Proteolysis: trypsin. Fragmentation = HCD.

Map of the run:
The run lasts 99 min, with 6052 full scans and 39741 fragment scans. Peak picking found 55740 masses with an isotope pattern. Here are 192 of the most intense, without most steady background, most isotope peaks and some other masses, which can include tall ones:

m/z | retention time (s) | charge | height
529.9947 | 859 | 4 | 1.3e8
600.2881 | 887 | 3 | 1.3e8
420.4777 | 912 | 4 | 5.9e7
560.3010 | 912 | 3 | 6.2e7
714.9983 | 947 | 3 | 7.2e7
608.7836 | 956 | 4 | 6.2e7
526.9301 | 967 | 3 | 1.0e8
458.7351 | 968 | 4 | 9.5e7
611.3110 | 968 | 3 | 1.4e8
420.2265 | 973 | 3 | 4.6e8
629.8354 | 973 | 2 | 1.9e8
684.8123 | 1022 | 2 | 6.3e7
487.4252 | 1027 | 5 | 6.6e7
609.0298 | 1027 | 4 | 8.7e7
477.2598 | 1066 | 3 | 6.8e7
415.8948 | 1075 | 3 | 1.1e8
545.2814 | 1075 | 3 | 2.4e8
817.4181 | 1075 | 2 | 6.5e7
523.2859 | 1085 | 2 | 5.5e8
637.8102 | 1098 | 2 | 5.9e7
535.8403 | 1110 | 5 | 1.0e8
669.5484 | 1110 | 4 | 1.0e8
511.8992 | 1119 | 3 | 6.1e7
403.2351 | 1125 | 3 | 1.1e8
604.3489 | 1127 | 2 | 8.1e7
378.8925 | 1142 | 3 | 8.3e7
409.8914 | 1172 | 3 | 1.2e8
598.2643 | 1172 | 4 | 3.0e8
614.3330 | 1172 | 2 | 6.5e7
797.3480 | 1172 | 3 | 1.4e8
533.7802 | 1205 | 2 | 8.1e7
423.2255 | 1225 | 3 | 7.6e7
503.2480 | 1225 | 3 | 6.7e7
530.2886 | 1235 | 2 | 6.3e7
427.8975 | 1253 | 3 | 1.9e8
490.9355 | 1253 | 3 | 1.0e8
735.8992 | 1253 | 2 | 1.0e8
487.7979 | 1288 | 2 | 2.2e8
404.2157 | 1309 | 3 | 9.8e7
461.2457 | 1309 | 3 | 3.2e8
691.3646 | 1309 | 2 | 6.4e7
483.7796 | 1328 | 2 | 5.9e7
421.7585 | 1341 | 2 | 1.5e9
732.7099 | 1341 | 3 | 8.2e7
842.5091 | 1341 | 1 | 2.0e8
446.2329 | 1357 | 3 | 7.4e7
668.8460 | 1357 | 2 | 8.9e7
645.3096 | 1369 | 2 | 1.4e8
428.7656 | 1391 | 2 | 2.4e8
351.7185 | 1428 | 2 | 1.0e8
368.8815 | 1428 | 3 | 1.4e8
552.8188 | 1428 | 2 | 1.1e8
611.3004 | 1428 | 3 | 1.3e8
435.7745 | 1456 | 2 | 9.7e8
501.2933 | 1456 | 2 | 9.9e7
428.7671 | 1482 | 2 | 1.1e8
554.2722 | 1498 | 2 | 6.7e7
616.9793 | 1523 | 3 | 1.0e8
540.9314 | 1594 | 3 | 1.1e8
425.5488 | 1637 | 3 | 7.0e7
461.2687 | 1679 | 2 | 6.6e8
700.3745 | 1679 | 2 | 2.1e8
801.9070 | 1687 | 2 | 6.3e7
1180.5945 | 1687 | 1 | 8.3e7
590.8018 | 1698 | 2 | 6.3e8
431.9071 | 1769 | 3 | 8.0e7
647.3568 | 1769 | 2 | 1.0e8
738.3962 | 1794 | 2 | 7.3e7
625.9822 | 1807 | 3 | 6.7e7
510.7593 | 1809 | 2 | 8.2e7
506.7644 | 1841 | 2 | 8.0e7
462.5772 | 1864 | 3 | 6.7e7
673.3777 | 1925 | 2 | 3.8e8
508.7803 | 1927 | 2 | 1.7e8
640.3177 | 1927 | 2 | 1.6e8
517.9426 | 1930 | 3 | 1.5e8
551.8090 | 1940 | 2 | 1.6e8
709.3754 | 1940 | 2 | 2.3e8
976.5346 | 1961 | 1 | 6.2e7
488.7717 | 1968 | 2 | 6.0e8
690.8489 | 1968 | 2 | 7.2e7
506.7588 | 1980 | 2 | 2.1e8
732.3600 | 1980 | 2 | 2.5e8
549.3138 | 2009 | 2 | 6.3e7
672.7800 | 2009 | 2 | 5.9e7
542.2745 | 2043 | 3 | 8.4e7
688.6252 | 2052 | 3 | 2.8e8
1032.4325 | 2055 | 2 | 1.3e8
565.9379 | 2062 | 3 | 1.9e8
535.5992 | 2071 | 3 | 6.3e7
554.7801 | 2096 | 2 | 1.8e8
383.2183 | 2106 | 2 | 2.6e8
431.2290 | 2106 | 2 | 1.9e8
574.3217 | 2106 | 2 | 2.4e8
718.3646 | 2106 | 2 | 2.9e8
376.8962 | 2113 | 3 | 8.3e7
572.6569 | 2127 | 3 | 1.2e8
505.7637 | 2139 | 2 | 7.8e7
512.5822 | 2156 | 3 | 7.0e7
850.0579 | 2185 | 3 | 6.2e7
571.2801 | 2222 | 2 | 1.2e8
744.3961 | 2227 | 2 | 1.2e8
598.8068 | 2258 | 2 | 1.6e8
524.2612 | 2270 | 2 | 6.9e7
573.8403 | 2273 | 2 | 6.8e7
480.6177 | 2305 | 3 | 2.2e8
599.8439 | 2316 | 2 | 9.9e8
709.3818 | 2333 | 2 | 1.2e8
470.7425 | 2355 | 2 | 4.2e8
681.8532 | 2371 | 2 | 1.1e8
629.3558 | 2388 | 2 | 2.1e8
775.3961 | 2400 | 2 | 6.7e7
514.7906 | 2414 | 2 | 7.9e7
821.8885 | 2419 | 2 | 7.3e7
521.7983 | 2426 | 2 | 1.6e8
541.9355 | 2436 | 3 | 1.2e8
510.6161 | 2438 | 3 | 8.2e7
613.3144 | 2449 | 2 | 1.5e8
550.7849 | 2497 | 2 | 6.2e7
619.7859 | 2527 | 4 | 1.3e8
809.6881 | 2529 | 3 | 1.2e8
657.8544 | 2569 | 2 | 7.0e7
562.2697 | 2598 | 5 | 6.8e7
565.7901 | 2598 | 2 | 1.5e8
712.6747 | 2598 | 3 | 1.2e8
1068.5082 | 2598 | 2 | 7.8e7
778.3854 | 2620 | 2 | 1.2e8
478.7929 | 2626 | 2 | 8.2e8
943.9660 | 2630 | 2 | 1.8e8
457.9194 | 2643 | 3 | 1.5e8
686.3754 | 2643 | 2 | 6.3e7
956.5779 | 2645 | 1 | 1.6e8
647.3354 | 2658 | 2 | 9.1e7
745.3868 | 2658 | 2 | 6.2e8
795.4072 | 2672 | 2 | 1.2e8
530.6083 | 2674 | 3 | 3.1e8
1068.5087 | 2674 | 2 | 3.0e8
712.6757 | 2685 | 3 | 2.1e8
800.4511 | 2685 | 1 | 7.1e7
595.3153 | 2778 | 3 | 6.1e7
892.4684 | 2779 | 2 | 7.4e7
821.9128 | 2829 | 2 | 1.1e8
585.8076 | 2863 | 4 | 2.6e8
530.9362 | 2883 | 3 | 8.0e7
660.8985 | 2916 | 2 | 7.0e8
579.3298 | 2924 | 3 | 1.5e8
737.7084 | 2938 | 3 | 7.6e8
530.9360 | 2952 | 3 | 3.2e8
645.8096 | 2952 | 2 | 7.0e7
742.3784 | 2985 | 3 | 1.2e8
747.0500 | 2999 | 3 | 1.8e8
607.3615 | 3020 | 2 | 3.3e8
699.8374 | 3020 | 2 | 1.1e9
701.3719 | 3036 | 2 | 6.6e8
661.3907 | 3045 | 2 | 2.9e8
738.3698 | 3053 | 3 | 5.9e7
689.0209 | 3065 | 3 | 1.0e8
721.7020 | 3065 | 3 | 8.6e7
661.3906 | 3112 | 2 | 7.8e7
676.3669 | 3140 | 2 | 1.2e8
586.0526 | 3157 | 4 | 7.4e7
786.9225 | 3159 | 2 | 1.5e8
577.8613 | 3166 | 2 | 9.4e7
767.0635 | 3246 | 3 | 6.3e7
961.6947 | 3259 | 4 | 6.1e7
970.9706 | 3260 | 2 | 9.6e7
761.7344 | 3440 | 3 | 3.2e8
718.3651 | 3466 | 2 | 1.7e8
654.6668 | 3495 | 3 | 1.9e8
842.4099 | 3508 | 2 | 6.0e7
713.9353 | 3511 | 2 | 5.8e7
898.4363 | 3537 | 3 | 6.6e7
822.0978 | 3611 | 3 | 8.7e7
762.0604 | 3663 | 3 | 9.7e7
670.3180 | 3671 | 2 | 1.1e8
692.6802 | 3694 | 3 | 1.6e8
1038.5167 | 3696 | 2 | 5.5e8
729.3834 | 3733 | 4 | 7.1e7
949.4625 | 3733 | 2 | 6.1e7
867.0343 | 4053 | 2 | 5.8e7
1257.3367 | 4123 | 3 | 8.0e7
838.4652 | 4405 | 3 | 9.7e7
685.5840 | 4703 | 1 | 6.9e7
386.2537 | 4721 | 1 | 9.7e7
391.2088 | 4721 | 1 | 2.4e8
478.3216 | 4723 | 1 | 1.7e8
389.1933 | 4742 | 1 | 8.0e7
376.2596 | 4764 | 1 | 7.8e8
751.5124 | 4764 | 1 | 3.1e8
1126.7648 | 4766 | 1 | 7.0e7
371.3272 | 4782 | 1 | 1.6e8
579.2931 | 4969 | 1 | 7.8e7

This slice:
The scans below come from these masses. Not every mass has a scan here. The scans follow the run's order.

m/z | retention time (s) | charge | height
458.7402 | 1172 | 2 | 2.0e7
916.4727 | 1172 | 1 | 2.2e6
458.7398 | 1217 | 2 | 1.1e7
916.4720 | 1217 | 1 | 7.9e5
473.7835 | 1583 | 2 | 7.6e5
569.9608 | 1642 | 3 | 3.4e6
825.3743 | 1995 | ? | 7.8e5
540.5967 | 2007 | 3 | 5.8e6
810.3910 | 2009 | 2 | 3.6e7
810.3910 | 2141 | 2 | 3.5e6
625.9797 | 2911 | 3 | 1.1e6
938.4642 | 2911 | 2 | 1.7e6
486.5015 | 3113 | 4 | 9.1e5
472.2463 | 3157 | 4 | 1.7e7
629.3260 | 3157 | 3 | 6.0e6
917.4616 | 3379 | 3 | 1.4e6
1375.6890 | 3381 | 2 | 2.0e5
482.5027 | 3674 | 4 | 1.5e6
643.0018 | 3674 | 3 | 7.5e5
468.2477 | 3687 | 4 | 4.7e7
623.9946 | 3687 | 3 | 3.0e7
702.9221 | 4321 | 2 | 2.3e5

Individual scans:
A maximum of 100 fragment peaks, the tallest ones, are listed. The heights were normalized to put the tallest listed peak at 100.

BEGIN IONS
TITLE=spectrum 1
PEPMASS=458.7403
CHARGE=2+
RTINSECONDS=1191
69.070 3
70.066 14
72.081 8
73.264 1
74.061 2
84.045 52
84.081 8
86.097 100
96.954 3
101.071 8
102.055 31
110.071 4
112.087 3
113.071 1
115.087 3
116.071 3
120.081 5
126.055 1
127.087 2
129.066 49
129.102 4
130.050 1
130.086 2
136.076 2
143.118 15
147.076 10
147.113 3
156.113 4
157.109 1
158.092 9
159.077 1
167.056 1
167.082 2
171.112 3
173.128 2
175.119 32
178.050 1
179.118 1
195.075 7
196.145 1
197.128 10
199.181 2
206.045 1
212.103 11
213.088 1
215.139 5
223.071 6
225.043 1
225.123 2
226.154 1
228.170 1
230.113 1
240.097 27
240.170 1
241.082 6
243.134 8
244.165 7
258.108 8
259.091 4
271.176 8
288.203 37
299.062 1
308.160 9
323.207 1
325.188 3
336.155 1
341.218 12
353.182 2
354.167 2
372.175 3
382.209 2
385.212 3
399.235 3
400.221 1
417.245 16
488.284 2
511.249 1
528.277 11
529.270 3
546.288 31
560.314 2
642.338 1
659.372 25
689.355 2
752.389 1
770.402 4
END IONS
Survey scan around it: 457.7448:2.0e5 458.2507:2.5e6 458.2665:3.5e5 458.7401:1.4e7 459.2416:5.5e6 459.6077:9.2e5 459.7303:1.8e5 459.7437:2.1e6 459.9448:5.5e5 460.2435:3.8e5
What each peak is:
mz,ion
84.045,Imm-E-H2O
86.097,Imm-L/I
101.071,Imm-Q
102.055,a1
112.087,Imm-R-NH3
157.109,y1-H2O
158.092,y1-NH3
175.119,y1
215.139,IE-CO internal
225.123,IE-H2O internal
230.113,a2
240.097,b2-H2O
241.082,b2-NH3
243.134,IE internal
258.108,b2
259.091,EE internal
271.176,y2-NH3
288.203,y2
353.182,b3-H2O
354.167,b3-NH3
372.175,IEE internal
385.212,y6-H2O++
399.235,y3-H2O
400.221,y3-NH3
417.245,y3
528.277,y4-H2O
546.288,y4
659.372,y5
770.402,y6-NH3
Best hit: EQIEELR 90%

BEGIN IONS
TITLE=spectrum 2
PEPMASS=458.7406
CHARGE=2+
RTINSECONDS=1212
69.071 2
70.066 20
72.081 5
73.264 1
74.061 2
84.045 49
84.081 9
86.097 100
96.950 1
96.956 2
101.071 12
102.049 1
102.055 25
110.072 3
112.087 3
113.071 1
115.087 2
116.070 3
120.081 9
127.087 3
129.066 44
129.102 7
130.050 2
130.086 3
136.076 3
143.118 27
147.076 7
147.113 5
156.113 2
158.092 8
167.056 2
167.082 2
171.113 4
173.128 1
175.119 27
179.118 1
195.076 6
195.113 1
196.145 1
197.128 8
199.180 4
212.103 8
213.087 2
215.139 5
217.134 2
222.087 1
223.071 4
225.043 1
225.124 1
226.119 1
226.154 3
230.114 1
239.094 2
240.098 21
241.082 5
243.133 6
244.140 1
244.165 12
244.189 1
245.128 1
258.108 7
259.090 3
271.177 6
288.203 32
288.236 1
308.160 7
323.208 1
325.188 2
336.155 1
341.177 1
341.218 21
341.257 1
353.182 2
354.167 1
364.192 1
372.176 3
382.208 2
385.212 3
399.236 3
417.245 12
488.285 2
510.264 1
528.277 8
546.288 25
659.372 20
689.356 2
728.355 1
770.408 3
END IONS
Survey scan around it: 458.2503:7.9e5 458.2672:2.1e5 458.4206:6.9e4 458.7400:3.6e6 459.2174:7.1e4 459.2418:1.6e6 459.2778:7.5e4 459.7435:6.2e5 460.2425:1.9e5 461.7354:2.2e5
Same precursor as scan 1 and at about the same time. Shared peaks include that scan's b2, y1, y2, y3, y4 and y5.
What each peak is:
mz,ion
84.045,Imm-E-H2O
86.097,Imm-L/I
101.071,Imm-Q
102.055,a1
112.087,Imm-R-NH3
158.092,y1-NH3
175.119,y1
215.139,IE-CO internal
225.124,IE-H2O internal
230.114,a2
240.098,b2-H2O
241.082,b2-NH3
243.133,IE internal
258.108,b2
259.090,EE internal
271.177,y2-NH3
288.203,y2
353.182,b3-H2O
354.167,b3-NH3
372.176,IEE internal
385.212,y6-H2O++
399.236,y3-H2O
417.245,y3
528.277,y4-H2O
546.288,y4
659.372,y5
770.408,y6-NH3
Best hit: EQIEELR 85%; other 15%

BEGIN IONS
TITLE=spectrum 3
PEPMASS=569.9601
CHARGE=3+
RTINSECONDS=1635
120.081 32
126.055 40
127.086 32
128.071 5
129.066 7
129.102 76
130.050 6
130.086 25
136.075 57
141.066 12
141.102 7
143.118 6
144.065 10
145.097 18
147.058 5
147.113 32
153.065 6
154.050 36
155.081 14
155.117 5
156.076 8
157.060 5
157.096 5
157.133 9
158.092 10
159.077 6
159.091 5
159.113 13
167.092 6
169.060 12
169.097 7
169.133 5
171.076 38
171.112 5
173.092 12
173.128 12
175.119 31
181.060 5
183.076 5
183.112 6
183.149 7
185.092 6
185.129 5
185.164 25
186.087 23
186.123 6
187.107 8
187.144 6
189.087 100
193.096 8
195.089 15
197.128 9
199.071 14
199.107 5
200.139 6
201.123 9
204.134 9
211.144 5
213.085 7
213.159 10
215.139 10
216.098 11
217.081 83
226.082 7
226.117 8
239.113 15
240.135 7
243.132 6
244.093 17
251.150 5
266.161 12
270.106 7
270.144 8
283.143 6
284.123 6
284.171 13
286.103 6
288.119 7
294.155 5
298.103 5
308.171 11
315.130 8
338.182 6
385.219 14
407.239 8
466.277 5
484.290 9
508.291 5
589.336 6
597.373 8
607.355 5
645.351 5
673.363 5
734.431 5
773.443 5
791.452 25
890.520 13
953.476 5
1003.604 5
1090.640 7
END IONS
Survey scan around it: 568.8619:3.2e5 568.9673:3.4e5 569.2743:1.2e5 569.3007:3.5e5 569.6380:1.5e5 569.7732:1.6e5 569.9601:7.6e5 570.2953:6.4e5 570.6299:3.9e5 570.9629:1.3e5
What each peak is:
mz,ion
129.102,y1-H2O
130.086,y1-NH3
147.113,y1
189.087,a2
199.071,b2-H2O
217.081,b2
266.161,y2-H2O
270.106,b3-H2O
284.171,y2
288.119,b3
294.155,VGH internal
308.171,GHL internal
315.130,EAN internal
338.182,VTH internal
385.219,y3
407.239,LVGH internal
466.277,y4-H2O
484.290,y4
589.336,y11++
597.373,y5
645.351,y12-NH3++
734.431,y6
773.443,y7-H2O
791.452,y7
890.520,y8
1003.604,y9
1090.640,y10
Best hit: SEANESSLVGHLVTHK 99%

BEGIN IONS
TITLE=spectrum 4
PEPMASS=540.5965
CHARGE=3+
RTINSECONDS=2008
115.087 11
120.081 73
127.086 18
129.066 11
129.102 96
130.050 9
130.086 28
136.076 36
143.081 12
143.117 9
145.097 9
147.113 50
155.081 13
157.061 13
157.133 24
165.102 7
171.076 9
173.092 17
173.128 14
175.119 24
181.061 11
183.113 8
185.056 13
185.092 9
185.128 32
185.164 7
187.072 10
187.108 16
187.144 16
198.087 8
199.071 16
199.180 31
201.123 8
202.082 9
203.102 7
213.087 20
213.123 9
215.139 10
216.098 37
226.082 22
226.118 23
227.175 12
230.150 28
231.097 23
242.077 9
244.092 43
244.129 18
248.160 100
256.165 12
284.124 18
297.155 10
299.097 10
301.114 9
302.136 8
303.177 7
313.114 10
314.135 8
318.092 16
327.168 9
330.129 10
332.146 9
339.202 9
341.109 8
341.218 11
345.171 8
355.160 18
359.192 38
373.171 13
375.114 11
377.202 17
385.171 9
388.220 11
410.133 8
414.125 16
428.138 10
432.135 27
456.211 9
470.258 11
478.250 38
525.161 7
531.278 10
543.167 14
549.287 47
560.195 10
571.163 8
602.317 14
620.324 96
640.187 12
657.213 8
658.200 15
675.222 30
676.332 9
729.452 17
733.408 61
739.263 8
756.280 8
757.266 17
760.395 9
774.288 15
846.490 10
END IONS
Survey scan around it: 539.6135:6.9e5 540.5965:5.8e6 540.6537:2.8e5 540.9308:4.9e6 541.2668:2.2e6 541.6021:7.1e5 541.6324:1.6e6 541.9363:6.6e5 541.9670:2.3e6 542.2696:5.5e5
What each peak is:
mz,ion
115.087,AA-CO internal
129.102,y1-H2O
130.086,y1-NH3
143.081,AA internal
145.097,AT-CO internal
147.113,y1
155.081,AT-H2O internal
157.133,IA-CO internal
173.092,AT internal
185.128,IA internal
187.072,EG internal
199.180,II-CO internal
202.082,GGS internal
203.102,TE-CO internal
213.087,TE-H2O internal
216.098,a2
226.082,b2-H2O
226.118,AAT-H2O internal
227.175,II internal
230.150,y2-H2O
231.097,TE internal
244.092,b2
244.129,AAT internal
248.160,y2
256.165,IAA internal
284.124,ATE-H2O internal
301.114,b3
302.136,ATE internal
314.135,TET-H2O internal
318.092,SDD internal
330.129,DDV internal
332.146,TET internal
341.109,b4-NH3
359.192,y3-H2O
373.171,AATE internal
375.114,GSDD internal
377.202,y3
428.138,b5-NH3
478.250,y4
531.278,y5-H2O
543.167,b6-NH3
549.287,y5
560.195,b6
602.317,y6-H2O
620.324,y6
657.213,b7-H2O
658.200,b7-NH3
675.222,b7
733.408,y7
756.280,b8-H2O
757.266,b8-NH3
774.288,b8
846.490,y8
Best hit: NEGGSDDVIIAATETK 99%

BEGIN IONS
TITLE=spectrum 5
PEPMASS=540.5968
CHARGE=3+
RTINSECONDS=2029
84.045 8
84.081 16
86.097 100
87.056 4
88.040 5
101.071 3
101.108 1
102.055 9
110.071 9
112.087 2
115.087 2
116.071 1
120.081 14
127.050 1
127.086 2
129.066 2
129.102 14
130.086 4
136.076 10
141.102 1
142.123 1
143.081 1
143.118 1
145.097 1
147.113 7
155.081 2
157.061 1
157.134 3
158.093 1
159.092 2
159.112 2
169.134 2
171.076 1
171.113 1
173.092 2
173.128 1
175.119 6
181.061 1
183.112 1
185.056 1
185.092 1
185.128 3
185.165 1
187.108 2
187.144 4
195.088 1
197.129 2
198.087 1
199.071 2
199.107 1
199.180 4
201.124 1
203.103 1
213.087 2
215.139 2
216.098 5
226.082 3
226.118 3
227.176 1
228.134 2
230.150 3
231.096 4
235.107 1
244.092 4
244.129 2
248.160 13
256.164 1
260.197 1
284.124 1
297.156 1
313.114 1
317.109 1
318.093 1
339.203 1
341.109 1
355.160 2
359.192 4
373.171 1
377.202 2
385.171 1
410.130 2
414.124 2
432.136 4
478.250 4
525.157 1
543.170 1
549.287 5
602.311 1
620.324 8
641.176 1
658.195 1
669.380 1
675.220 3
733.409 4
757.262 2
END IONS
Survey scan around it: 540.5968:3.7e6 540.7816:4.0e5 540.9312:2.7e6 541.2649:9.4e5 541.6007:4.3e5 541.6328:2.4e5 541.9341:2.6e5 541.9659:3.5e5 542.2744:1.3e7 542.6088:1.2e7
Same precursor as scan 4 and at about the same time. The peaks in common include that scan's b7, y1, y2, y3, y4, y5, y6 and y7.
What each peak is:
mz,ion
84.045,Imm-E-H2O
84.081,Imm-K-NH3
86.097,Imm-L/I
87.056,a1
88.040,Imm-D
101.108,Imm-K
102.055,Imm-E
115.087,AA-CO internal
116.071,y2-NH3++
129.102,y1-H2O
130.086,y1-NH3
143.081,AA internal
145.097,AT-CO internal
147.113,y1
155.081,AT-H2O internal
157.134,IA-CO internal
173.092,AT internal
185.128,IA internal
199.180,II-CO internal
203.103,TE-CO internal
213.087,TE-H2O internal
216.098,a2
226.082,b2-H2O
226.118,AAT-H2O internal
227.176,II internal
230.150,y2-H2O
231.096,TE internal
244.092,b2
244.129,AAT internal
248.160,y2
256.164,IAA internal
317.109,GGSD internal
318.093,SDD internal
341.109,b4-NH3
359.192,y3-H2O
373.171,AATE internal
377.202,y3
478.250,y4
543.170,b6-NH3
549.287,y5
602.311,y6-H2O
620.324,y6
658.195,b7-NH3
675.220,b7
733.409,y7
757.262,b8-NH3
Best hit: NEGGSDDVIIAATETK 99%

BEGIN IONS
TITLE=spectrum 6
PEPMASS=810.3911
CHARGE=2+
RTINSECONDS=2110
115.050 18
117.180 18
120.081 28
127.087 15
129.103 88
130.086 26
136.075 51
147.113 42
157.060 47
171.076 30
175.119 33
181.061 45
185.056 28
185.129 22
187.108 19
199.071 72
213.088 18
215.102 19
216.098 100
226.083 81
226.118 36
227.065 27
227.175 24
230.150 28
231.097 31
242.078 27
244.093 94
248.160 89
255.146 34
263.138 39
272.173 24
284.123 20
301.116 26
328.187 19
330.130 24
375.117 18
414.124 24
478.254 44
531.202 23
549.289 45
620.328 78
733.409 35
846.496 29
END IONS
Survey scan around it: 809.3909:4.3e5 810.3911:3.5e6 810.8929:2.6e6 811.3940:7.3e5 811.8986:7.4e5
The same neutral mass as scan 4, at another charge, but 2 min later. Shared peaks include that scan's b3, y1, y2, y4, y5, y6, y7 and y8.
What each peak is:
mz,ion
115.050,GG internal
129.103,y1-H2O
130.086,y1-NH3
147.113,y1
185.129,IA internal
187.108,DV-CO internal
213.088,TE-H2O internal
215.102,DV internal
216.098,a2
226.083,b2-H2O
227.065,b2-NH3
227.175,II internal
230.150,y2-H2O
231.097,TE internal
244.093,b2
248.160,y2
301.116,b3
328.187,DVI internal
330.130,DDV internal
375.117,GSDD internal
478.254,y4
549.289,y5
620.328,y6
733.409,y7
846.496,y8
Best hit: NEGGSDDVIIAATETK 99%

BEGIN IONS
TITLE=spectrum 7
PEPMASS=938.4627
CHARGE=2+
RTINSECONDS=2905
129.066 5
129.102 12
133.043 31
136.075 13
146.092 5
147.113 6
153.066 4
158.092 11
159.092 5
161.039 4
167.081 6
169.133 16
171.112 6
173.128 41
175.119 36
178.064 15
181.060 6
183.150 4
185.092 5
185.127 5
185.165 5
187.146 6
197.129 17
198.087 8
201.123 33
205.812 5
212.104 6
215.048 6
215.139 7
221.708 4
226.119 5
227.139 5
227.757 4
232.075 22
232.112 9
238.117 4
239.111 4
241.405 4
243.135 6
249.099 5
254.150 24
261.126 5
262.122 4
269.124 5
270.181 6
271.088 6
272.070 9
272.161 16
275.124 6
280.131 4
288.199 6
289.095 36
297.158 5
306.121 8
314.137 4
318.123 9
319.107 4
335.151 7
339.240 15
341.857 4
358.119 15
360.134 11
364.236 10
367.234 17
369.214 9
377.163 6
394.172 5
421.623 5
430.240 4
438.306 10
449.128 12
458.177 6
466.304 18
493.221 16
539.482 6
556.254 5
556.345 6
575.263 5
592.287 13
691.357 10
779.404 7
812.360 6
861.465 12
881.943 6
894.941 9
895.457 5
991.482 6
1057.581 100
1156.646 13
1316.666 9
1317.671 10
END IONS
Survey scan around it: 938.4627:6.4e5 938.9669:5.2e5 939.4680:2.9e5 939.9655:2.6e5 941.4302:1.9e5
What each peak is:
mz,ion
133.043,Imm-C(cam)
158.092,y1-NH3
173.128,a2
175.119,y1
201.123,b2
254.150,b3-H2O
270.181,VGL internal
272.161,b3
318.123,y2-NH3
319.107,GTC[+57.0215] internal
335.151,y2
360.134,AC[+57.0215]Q internal
367.234,PVGL internal
449.128,C[+57.0215]QC[+57.0215] internal
466.304,PVGLV internal
493.221,y4
575.263,y5-NH3
592.287,y5
691.357,y6
861.465,y8
894.941,y16++
1057.581,y10
1156.646,y11
1316.666,y12
1317.671,y12 isotope
Best hit: SLAC[+57.0215]QC[+57.0215]VPVGLVVGTC[+57.0215]R 99%

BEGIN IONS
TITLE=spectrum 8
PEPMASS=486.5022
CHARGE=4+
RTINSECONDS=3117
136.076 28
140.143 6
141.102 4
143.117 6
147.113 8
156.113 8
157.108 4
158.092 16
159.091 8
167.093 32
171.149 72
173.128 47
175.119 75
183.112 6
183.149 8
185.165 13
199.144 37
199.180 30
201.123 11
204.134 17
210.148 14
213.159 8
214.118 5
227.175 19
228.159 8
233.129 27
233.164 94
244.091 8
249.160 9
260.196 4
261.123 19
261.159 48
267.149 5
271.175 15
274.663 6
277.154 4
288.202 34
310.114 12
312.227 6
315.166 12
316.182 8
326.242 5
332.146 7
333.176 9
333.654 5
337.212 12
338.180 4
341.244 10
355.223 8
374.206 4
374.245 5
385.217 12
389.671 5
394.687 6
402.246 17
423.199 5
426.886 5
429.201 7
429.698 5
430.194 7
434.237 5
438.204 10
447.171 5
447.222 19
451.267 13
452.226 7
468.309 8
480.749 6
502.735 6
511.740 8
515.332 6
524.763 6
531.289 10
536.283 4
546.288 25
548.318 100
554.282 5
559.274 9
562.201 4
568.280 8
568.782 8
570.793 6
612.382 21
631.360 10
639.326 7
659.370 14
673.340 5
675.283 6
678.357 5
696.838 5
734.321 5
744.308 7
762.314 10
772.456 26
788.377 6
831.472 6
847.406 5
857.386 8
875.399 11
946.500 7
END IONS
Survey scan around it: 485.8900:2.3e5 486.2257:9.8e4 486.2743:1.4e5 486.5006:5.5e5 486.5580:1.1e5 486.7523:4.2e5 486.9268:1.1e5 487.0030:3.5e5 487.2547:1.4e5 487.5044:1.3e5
What each peak is:
mz,ion
136.076,Imm-Y
157.108,y1-H2O
158.092,y1-NH3
175.119,y1
233.164,a2
261.159,b2
271.175,y2-NH3
274.663,y4++
288.202,y2
374.206,PYL internal
374.245,b3
434.237,y3-NH3
447.171,DHH[+57.0215] internal
451.267,y3
524.763,b8++
531.289,y4-NH3
548.318,y4
559.274,b9-H2O++
562.201,DHH[+57.0215]D internal
568.280,b9++
568.782,b9++ isotope
831.472,y7-CH4SO
946.500,y8-CH4SO
Best hit: LFLLDHH[+57.0215]DSIM[+15.9949]PYLR 30%; LFLLDH[+57.0215]HDSIM[+15.9949]PYLR 25%; LFLLD[+57.0215]HHDSIM[+15.9949]PYLR 10%; LFLLDHHD[+57.0215]SIM[+15.9949]PYLR 5%; other 30%
Localization is not certain.

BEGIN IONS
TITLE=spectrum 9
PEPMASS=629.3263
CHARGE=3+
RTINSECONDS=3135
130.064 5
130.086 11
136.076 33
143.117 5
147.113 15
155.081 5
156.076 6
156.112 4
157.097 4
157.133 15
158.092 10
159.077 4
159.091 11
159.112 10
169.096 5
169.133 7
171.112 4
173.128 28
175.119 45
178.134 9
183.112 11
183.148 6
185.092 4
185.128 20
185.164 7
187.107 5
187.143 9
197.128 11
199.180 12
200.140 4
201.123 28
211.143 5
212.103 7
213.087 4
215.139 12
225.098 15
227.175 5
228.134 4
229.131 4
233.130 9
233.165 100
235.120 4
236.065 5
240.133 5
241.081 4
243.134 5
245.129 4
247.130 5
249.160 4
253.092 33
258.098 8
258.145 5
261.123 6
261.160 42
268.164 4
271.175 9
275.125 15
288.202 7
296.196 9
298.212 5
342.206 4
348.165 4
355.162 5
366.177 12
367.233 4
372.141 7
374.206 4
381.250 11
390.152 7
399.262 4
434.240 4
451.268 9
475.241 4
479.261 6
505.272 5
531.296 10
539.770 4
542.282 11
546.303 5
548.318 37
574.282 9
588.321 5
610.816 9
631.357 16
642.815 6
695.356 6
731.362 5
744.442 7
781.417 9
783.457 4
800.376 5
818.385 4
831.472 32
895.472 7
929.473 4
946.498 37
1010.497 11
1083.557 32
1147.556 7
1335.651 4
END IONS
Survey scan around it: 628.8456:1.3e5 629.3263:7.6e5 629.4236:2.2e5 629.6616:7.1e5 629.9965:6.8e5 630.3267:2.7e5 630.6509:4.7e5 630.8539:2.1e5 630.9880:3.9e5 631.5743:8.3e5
What each peak is:
mz,ion
136.076,Imm-Y
158.092,y1-NH3
175.119,y1
233.165,a2
261.160,b2
271.175,y2-NH3
288.202,y2
366.177,LDH internal
374.206,PYL internal
390.152,DHH internal
434.240,y3-NH3
451.268,y3
479.261,LLDH internal
531.296,y4-NH3
539.770,b9++
542.282,y9-CH4SO++
548.318,y4
574.282,y9++
610.816,y10-CH4SO++
631.357,y5-CH4SO
642.815,y10++
695.356,y5
744.442,y6-CH4SO
831.472,y7-CH4SO
895.472,y7
946.498,y8-CH4SO
1010.497,y8
1083.557,y9-CH4SO
1147.556,y9
1335.651,y11-CH4SO
Best hit: LFLLDHHDSIM[+15.9949]PYLR 98%

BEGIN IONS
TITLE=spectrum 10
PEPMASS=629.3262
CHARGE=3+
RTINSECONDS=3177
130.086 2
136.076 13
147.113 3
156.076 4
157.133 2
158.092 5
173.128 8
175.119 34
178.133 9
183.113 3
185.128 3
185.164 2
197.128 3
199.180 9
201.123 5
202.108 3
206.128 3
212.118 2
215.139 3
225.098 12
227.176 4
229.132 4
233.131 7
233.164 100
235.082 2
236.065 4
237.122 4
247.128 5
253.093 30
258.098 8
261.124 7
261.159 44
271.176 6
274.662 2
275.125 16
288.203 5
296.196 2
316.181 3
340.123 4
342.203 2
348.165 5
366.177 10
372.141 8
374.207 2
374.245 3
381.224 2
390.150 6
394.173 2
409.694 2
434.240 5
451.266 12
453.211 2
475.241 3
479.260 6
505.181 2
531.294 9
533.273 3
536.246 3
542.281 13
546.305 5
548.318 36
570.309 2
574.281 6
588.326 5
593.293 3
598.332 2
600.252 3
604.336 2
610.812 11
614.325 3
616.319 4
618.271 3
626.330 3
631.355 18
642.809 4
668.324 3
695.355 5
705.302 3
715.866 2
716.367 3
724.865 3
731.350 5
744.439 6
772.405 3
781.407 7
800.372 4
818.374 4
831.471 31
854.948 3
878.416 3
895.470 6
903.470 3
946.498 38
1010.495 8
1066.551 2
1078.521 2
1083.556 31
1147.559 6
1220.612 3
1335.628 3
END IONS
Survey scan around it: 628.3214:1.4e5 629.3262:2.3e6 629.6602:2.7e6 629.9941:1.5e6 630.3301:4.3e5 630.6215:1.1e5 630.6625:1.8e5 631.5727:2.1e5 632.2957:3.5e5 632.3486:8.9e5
Same precursor as scan 9. Shared peaks include that scan's y3, y4, y5, y7, y8, y9, y9++ and y10++.
What each peak is:
mz,ion
136.076,Imm-Y
158.092,y1-NH3
173.128,SI-CO internal
175.119,y1
183.113,SI-H2O internal
199.180,LL-CO internal
201.123,SI internal
225.098,DH-CO internal
227.176,LL internal
233.164,a2
247.128,HH-CO internal
253.093,DH internal
261.124,PY internal
261.159,b2
271.176,y2-NH3
274.662,y4++
275.125,HH internal
288.203,y2
340.123,HDS internal
342.203,LLD internal
366.177,LDH internal
374.207,PYL internal
374.245,b3
390.150,DHH internal
434.240,y3-NH3
451.266,y3
453.211,HDSI internal
479.260,LLDH internal
505.181,DHHD internal
531.294,y4-NH3
542.281,y9-CH4SO++
548.318,y4
574.281,y9++
610.812,y10-CH4SO++
631.355,y5-CH4SO
642.809,y10++
695.355,y5
744.439,y6-CH4SO
831.471,y7-CH4SO
895.470,y7
946.498,y8-CH4SO
1010.495,y8
1078.521,b9
1083.556,y9-CH4SO
1147.559,y9
1220.612,y10-CH4SO
Best hit: LFLLDHHDSIM[+15.9949]PYLR 98%

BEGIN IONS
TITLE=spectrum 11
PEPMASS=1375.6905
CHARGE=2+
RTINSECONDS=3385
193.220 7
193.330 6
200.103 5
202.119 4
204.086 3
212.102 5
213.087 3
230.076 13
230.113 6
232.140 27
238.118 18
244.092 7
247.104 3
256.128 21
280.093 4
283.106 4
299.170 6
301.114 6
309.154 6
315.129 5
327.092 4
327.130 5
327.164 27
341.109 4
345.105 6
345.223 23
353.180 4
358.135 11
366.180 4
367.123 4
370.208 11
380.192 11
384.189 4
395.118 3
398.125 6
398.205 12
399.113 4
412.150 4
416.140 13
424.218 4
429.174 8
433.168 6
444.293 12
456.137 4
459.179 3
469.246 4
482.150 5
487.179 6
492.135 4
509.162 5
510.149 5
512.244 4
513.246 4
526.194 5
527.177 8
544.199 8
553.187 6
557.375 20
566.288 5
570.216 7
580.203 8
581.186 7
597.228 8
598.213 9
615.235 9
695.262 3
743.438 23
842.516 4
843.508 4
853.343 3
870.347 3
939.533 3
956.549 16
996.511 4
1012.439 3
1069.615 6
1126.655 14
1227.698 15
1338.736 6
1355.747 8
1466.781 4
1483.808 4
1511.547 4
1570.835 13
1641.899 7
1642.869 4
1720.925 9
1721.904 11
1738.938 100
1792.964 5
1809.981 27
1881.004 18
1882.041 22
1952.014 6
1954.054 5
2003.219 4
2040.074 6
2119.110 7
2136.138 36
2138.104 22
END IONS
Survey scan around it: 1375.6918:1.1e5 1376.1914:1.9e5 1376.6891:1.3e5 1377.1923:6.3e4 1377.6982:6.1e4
What each peak is:
mz,ion
200.103,QA internal
202.119,QT-CO internal
212.102,QT-H2O internal
230.076,DN internal
230.113,QT internal
232.140,y2
238.118,APS-H2O internal
244.092,DQ internal
256.128,APS internal
283.106,b3-H2O
301.114,b3
315.129,DQA internal
327.164,APSA internal
345.105,DND internal
345.223,y3
358.135,NDQ internal
384.189,QAPS internal
398.125,b4-H2O
398.205,PSAAA internal
399.113,b4-NH3
416.140,b4
429.174,NDQA internal
444.293,y4
512.244,PASQQ internal
526.194,b5-H2O
527.177,b5-NH3
544.199,b5
557.375,y5
597.228,b6-H2O
598.213,b6-NH3
615.235,b6
695.262,b7-NH3
743.438,y7
842.516,y8
853.343,b9-NH3
870.347,b9
939.533,y9-NH3
956.549,y9
1012.439,b11
1069.615,y10
1126.655,y11
1227.698,y12
1338.736,y13-NH3
1355.747,y13
1466.781,y14-NH3
1483.808,y14
1570.835,y15
1641.899,y16
1720.925,y17-H2O
1721.904,y17-NH3
1738.938,y17
1792.964,y18-NH3
1809.981,y18
1881.004,y19
2119.110,y22-NH3
2136.138,y22
Best hit: ADNDQAPSAAAPASQQTGLNVGELVIGR 99%

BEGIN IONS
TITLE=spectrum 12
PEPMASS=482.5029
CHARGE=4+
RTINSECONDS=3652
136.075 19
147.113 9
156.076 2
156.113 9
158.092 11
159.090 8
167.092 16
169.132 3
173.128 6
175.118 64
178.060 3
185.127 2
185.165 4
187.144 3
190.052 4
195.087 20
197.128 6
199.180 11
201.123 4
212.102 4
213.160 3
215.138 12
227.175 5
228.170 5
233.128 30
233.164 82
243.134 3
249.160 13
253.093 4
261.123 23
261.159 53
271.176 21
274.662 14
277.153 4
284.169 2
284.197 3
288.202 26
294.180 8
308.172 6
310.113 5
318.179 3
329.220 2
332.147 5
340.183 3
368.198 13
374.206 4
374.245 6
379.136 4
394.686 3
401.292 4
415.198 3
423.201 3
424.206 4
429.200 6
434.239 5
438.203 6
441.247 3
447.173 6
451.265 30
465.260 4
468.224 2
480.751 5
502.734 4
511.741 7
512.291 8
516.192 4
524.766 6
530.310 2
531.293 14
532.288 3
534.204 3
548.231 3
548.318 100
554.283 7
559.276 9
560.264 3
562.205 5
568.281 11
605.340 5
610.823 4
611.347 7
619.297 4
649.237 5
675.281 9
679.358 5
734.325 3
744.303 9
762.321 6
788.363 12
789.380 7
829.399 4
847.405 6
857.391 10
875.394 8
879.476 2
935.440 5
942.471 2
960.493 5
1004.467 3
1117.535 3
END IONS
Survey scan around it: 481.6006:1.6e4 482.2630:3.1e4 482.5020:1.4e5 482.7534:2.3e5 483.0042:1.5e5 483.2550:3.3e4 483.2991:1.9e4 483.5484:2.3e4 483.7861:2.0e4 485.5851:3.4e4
What each peak is:
mz,ion
136.075,Imm-Y
158.092,y1-NH3
173.128,SI-CO internal
175.118,y1
199.180,LL-CO internal
201.123,SI internal
227.175,LL internal
233.128,PY-CO internal
233.164,a2
249.160,YL-CO internal
253.093,DH internal
261.123,PY internal
261.159,b2
271.176,y2-NH3
274.662,y4++
277.153,YL internal
288.202,y2
310.113,H[+57.0215]D internal
332.147,HH[+57.0215] internal
340.183,y5++
374.206,PYL internal
374.245,b3
434.239,y3-NH3
447.173,DHH[+57.0215] internal
451.265,y3
524.766,b8++
530.310,y4-H2O
531.293,y4-NH3
534.204,HH[+57.0215]DS internal
548.318,y4
559.276,b9-H2O++
568.281,b9++
679.358,y5
879.476,y7
1117.535,b9-H2O
Best hit: LFLLDHH[+57.0215]DSIMPYLR 30%; LFLLDH[+57.0215]HDSIMPYLR 25%; LFLLDHHD[+57.0215]SIMPYLR 10%; LFLLD[+57.0215]HHDSIMPYLR 5%; other 30%
Localization is not certain.

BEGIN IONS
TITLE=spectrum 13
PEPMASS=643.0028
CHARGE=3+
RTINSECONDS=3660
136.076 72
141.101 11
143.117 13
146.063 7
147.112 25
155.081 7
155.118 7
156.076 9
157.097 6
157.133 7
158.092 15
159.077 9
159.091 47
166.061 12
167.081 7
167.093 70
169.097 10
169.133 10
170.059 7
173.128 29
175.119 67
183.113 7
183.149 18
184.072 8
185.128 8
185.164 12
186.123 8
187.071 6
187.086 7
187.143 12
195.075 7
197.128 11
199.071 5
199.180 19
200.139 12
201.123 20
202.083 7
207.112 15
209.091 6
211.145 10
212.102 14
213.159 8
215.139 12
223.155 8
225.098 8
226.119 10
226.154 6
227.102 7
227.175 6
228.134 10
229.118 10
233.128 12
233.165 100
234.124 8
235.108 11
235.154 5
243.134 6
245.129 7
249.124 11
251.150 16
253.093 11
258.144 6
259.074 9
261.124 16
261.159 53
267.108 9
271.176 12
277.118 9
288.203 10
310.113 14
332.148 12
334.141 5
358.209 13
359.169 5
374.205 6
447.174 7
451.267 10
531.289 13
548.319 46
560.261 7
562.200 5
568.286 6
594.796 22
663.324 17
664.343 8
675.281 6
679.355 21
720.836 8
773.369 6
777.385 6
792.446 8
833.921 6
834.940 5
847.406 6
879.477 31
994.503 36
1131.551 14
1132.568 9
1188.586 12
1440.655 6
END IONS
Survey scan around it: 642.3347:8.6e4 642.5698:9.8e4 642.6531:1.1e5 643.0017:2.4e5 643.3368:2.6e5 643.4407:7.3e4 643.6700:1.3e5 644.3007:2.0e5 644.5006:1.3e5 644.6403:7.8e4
Against scan 9, the neutral mass is about 41.03 Da heavier. Shared peaks include scan 9's b2, y1, y2, y3 and y4. Shifted by that mass, divided by the ion's charge: scan 9's y9 to 1188.586, y9++ to 594.796, y10++ to 663.324.
What each peak is:
mz,ion
136.076,Imm-Y
158.092,y1-NH3
173.128,SI-CO internal
175.119,y1
183.113,SI-H2O internal
199.180,LL-CO internal
201.123,SI internal
225.098,DH-CO internal
227.175,LL internal
229.118,LD internal
233.128,PY-CO internal
233.165,a2
253.093,DH internal
261.124,PY internal
261.159,b2
271.176,y2-NH3
288.203,y2
310.113,H[+57.0215]D internal
332.148,HH[+57.0215] internal
374.205,PYL internal
447.174,DHH[+57.0215] internal
451.267,y3
531.289,y4-NH3
548.319,y4
560.261,LDHH[+57.0215] internal
562.200,DHH[+57.0215]D internal
568.286,b9++
594.796,y9++
663.324,y10++
679.355,y5
720.836,y11++
777.385,y12++
792.446,y6
833.921,y13++
879.477,y7
994.503,y8
1188.586,y9
1440.655,y11
Best hit: LFLLDHH[+57.0215]DSIMPYLR 85%; other 15%

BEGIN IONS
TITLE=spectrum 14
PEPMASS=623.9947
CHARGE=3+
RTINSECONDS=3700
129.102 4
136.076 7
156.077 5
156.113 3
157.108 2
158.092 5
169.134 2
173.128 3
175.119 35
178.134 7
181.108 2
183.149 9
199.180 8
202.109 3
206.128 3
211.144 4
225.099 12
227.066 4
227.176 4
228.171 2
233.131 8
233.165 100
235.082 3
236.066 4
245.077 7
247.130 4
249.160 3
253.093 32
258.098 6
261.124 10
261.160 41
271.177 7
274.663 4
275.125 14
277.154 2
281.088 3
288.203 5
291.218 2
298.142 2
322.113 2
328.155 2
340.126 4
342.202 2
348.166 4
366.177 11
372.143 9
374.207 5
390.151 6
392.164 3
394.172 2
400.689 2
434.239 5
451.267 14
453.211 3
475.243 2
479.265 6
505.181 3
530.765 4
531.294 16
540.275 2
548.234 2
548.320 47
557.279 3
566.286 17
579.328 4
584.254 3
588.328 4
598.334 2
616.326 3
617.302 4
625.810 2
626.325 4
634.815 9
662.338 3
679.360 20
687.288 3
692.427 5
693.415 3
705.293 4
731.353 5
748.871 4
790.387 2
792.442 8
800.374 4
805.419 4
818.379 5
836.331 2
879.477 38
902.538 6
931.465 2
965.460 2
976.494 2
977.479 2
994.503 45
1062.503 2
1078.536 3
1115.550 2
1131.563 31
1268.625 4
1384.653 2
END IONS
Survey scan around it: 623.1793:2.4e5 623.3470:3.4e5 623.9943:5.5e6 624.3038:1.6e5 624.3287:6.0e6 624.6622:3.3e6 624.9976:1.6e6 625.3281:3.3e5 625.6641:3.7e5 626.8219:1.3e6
Against scan 13, the neutral mass is about 57.02 Da lighter. Recurring here: that scan's y1, y2, y3, y4, y5, y6, y7 and y8. Shifted by that mass, divided by the ion's charge: that scan's y9 to 1131.563, y9++ to 566.286, y10++ to 634.815, y12++ to 748.871, y13++ to 805.419.
What each peak is:
mz,ion
136.076,Imm-Y
157.108,y1-H2O
158.092,y1-NH3
175.119,y1
199.180,LL-CO internal
225.099,DH-CO internal
227.176,LL internal
233.131,PY-CO internal
233.165,a2
247.130,HH-CO internal
249.160,YL-CO internal
253.093,DH internal
261.124,PY internal
261.160,b2
271.177,y2-NH3
274.663,y4++
275.125,HH internal
277.154,YL internal
288.203,y2
322.113,HDS-H2O internal
340.126,HDS internal
342.202,LLD internal
366.177,LDH internal
374.207,PYL internal
390.151,DHH internal
392.164,MPY internal
434.239,y3-NH3
451.267,y3
453.211,HDSI internal
479.265,LLDH internal
505.181,DHHD internal
530.765,b9-H2O++
531.294,y4-NH3
548.320,y4
557.279,y9-H2O++
566.286,y9++
625.810,y10-H2O++
634.815,y10++
662.338,y5-NH3
679.360,y5
748.871,y12++
792.442,y6
805.419,y13++
879.477,y7
976.494,y8-H2O
977.479,y8-NH3
994.503,y8
1078.536,b9
1131.563,y9
1268.625,y10
Best hit: LFLLDHHDSIMPYLR 98%

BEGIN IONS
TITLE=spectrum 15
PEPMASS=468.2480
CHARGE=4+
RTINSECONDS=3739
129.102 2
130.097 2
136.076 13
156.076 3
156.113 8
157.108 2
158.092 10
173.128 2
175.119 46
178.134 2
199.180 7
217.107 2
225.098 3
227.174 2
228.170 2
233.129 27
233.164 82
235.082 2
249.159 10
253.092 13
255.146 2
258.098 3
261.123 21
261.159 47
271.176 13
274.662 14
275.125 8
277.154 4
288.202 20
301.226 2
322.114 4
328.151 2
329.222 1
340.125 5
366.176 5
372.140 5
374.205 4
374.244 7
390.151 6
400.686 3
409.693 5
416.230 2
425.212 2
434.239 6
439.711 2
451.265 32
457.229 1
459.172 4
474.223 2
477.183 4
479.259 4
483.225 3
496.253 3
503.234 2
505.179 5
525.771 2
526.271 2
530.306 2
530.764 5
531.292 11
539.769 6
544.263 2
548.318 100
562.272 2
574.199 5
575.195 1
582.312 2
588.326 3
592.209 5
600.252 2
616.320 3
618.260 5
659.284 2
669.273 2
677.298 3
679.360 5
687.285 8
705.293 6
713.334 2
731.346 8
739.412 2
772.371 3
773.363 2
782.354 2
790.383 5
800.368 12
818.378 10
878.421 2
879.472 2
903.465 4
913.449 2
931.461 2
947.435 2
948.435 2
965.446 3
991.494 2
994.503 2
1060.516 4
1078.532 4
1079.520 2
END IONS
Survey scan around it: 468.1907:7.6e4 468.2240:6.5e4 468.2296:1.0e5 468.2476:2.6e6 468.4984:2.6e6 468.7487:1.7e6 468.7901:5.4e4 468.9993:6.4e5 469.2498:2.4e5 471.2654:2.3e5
The same neutral mass as scan 14, at another charge. The peaks in common include that scan's y1, y2, y3, y4, y4++, y5, y7 and y8.
What each peak is:
mz,ion
136.076,Imm-Y
157.108,y1-H2O
158.092,y1-NH3
175.119,y1
199.180,LL-CO internal
225.098,DH-CO internal
227.174,LL internal
233.129,PY-CO internal
233.164,a2
249.159,YL-CO internal
253.092,DH internal
261.123,PY internal
261.159,b2
271.176,y2-NH3
274.662,y4++
275.125,HH internal
277.154,YL internal
288.202,y2
322.114,HDS-H2O internal
340.125,HDS internal
366.176,LDH internal
374.205,PYL internal
374.244,b3
390.151,DHH internal
434.239,y3-NH3
451.265,y3
477.183,HHDS internal
479.259,LLDH internal
496.253,b8++
503.234,LDHH internal
505.179,DHHD internal
530.306,y4-H2O
530.764,b9-H2O++
531.292,y4-NH3
539.769,b9++
548.318,y4
679.360,y5
739.412,b6
879.472,y7
991.494,b8
994.503,y8
1060.516,b9-H2O
1078.532,b9
Best hit: LFLLDHHDSIMPYLR 98%

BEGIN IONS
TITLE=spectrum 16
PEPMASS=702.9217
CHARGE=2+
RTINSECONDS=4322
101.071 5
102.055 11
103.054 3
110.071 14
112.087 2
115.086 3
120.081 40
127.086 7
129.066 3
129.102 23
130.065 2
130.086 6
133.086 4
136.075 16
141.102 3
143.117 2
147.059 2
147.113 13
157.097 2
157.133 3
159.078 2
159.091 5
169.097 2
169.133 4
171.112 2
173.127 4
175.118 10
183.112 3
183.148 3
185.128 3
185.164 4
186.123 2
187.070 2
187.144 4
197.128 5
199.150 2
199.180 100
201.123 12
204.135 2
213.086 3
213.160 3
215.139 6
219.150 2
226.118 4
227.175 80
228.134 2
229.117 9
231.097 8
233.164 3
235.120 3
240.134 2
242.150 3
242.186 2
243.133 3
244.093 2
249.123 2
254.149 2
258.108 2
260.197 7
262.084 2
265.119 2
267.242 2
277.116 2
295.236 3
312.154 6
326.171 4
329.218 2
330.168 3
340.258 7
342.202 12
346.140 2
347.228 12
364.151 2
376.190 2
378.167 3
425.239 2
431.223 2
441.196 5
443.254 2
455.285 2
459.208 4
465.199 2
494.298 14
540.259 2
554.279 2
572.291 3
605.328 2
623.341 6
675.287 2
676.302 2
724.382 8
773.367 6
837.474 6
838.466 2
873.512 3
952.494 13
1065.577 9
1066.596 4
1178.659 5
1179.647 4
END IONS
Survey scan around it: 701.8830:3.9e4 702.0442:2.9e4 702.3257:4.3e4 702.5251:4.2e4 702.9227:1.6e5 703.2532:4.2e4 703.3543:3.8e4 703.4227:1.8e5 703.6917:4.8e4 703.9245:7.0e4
What each peak is:
mz,ion
102.055,Imm-E
120.081,Imm-F
129.102,y1-H2O
130.086,y1-NH3
147.113,y1
173.127,SL-CO internal
183.112,SL-H2O internal
187.144,LT-CO internal
197.128,LT-H2O internal
199.180,a2
201.123,SL internal
213.086,TE-H2O internal
215.139,LT internal
227.175,b2
229.117,LD internal
231.097,TE internal
242.186,y2-H2O
249.123,EF-CO internal
260.197,y2
277.116,EF internal
329.218,y3-H2O
340.258,b3
342.202,LLD internal
346.140,EFS-H2O internal
347.228,y3
364.151,EFS internal
378.167,TEF internal
455.285,LLLD internal
459.208,DLTE internal
465.199,TEFS internal
494.298,y4
605.328,y5-H2O
623.341,y5
724.382,y6
837.474,y7
952.494,y8
1065.577,y9
1178.659,y10
Best hit: LLLLDLTEFSLK 99%

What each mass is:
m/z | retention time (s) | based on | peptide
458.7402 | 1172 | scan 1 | EQIEELR
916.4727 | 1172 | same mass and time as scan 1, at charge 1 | EQIEELR
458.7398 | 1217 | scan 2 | EQIEELR
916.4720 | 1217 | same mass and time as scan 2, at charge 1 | EQIEELR
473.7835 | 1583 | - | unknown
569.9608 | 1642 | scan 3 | SEANESSLVGHLVTHK
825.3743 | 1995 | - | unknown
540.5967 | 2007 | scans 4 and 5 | NEGGSDDVIIAATETK
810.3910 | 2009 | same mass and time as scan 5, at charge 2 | NEGGSDDVIIAATETK
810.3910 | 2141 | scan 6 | NEGGSDDVIIAATETK
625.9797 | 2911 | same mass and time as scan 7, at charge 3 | SLAC[+57.0215]QC[+57.0215]VPVGLVVGTC[+57.0215]R
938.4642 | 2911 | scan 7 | SLAC[+57.0215]QC[+57.0215]VPVGLVVGTC[+57.0215]R
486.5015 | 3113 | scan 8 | LFLLDHH[+57.0215]DSIM[+15.9949]PYLR (only a guess)
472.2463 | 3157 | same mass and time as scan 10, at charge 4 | LFLLDHHDSIM[+15.9949]PYLR
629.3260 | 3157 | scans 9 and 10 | LFLLDHHDSIM[+15.9949]PYLR
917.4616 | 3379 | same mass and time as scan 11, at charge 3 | ADNDQAPSAAAPASQQTGLNVGELVIGR
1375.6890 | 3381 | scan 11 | ADNDQAPSAAAPASQQTGLNVGELVIGR
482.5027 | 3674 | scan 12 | LFLLDHH[+57.0215]DSIMPYLR (only a guess)
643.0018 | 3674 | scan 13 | LFLLDHH[+57.0215]DSIMPYLR
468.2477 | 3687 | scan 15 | LFLLDHHDSIMPYLR
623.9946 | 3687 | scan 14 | LFLLDHHDSIMPYLR
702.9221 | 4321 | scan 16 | LLLLDLTEFSLK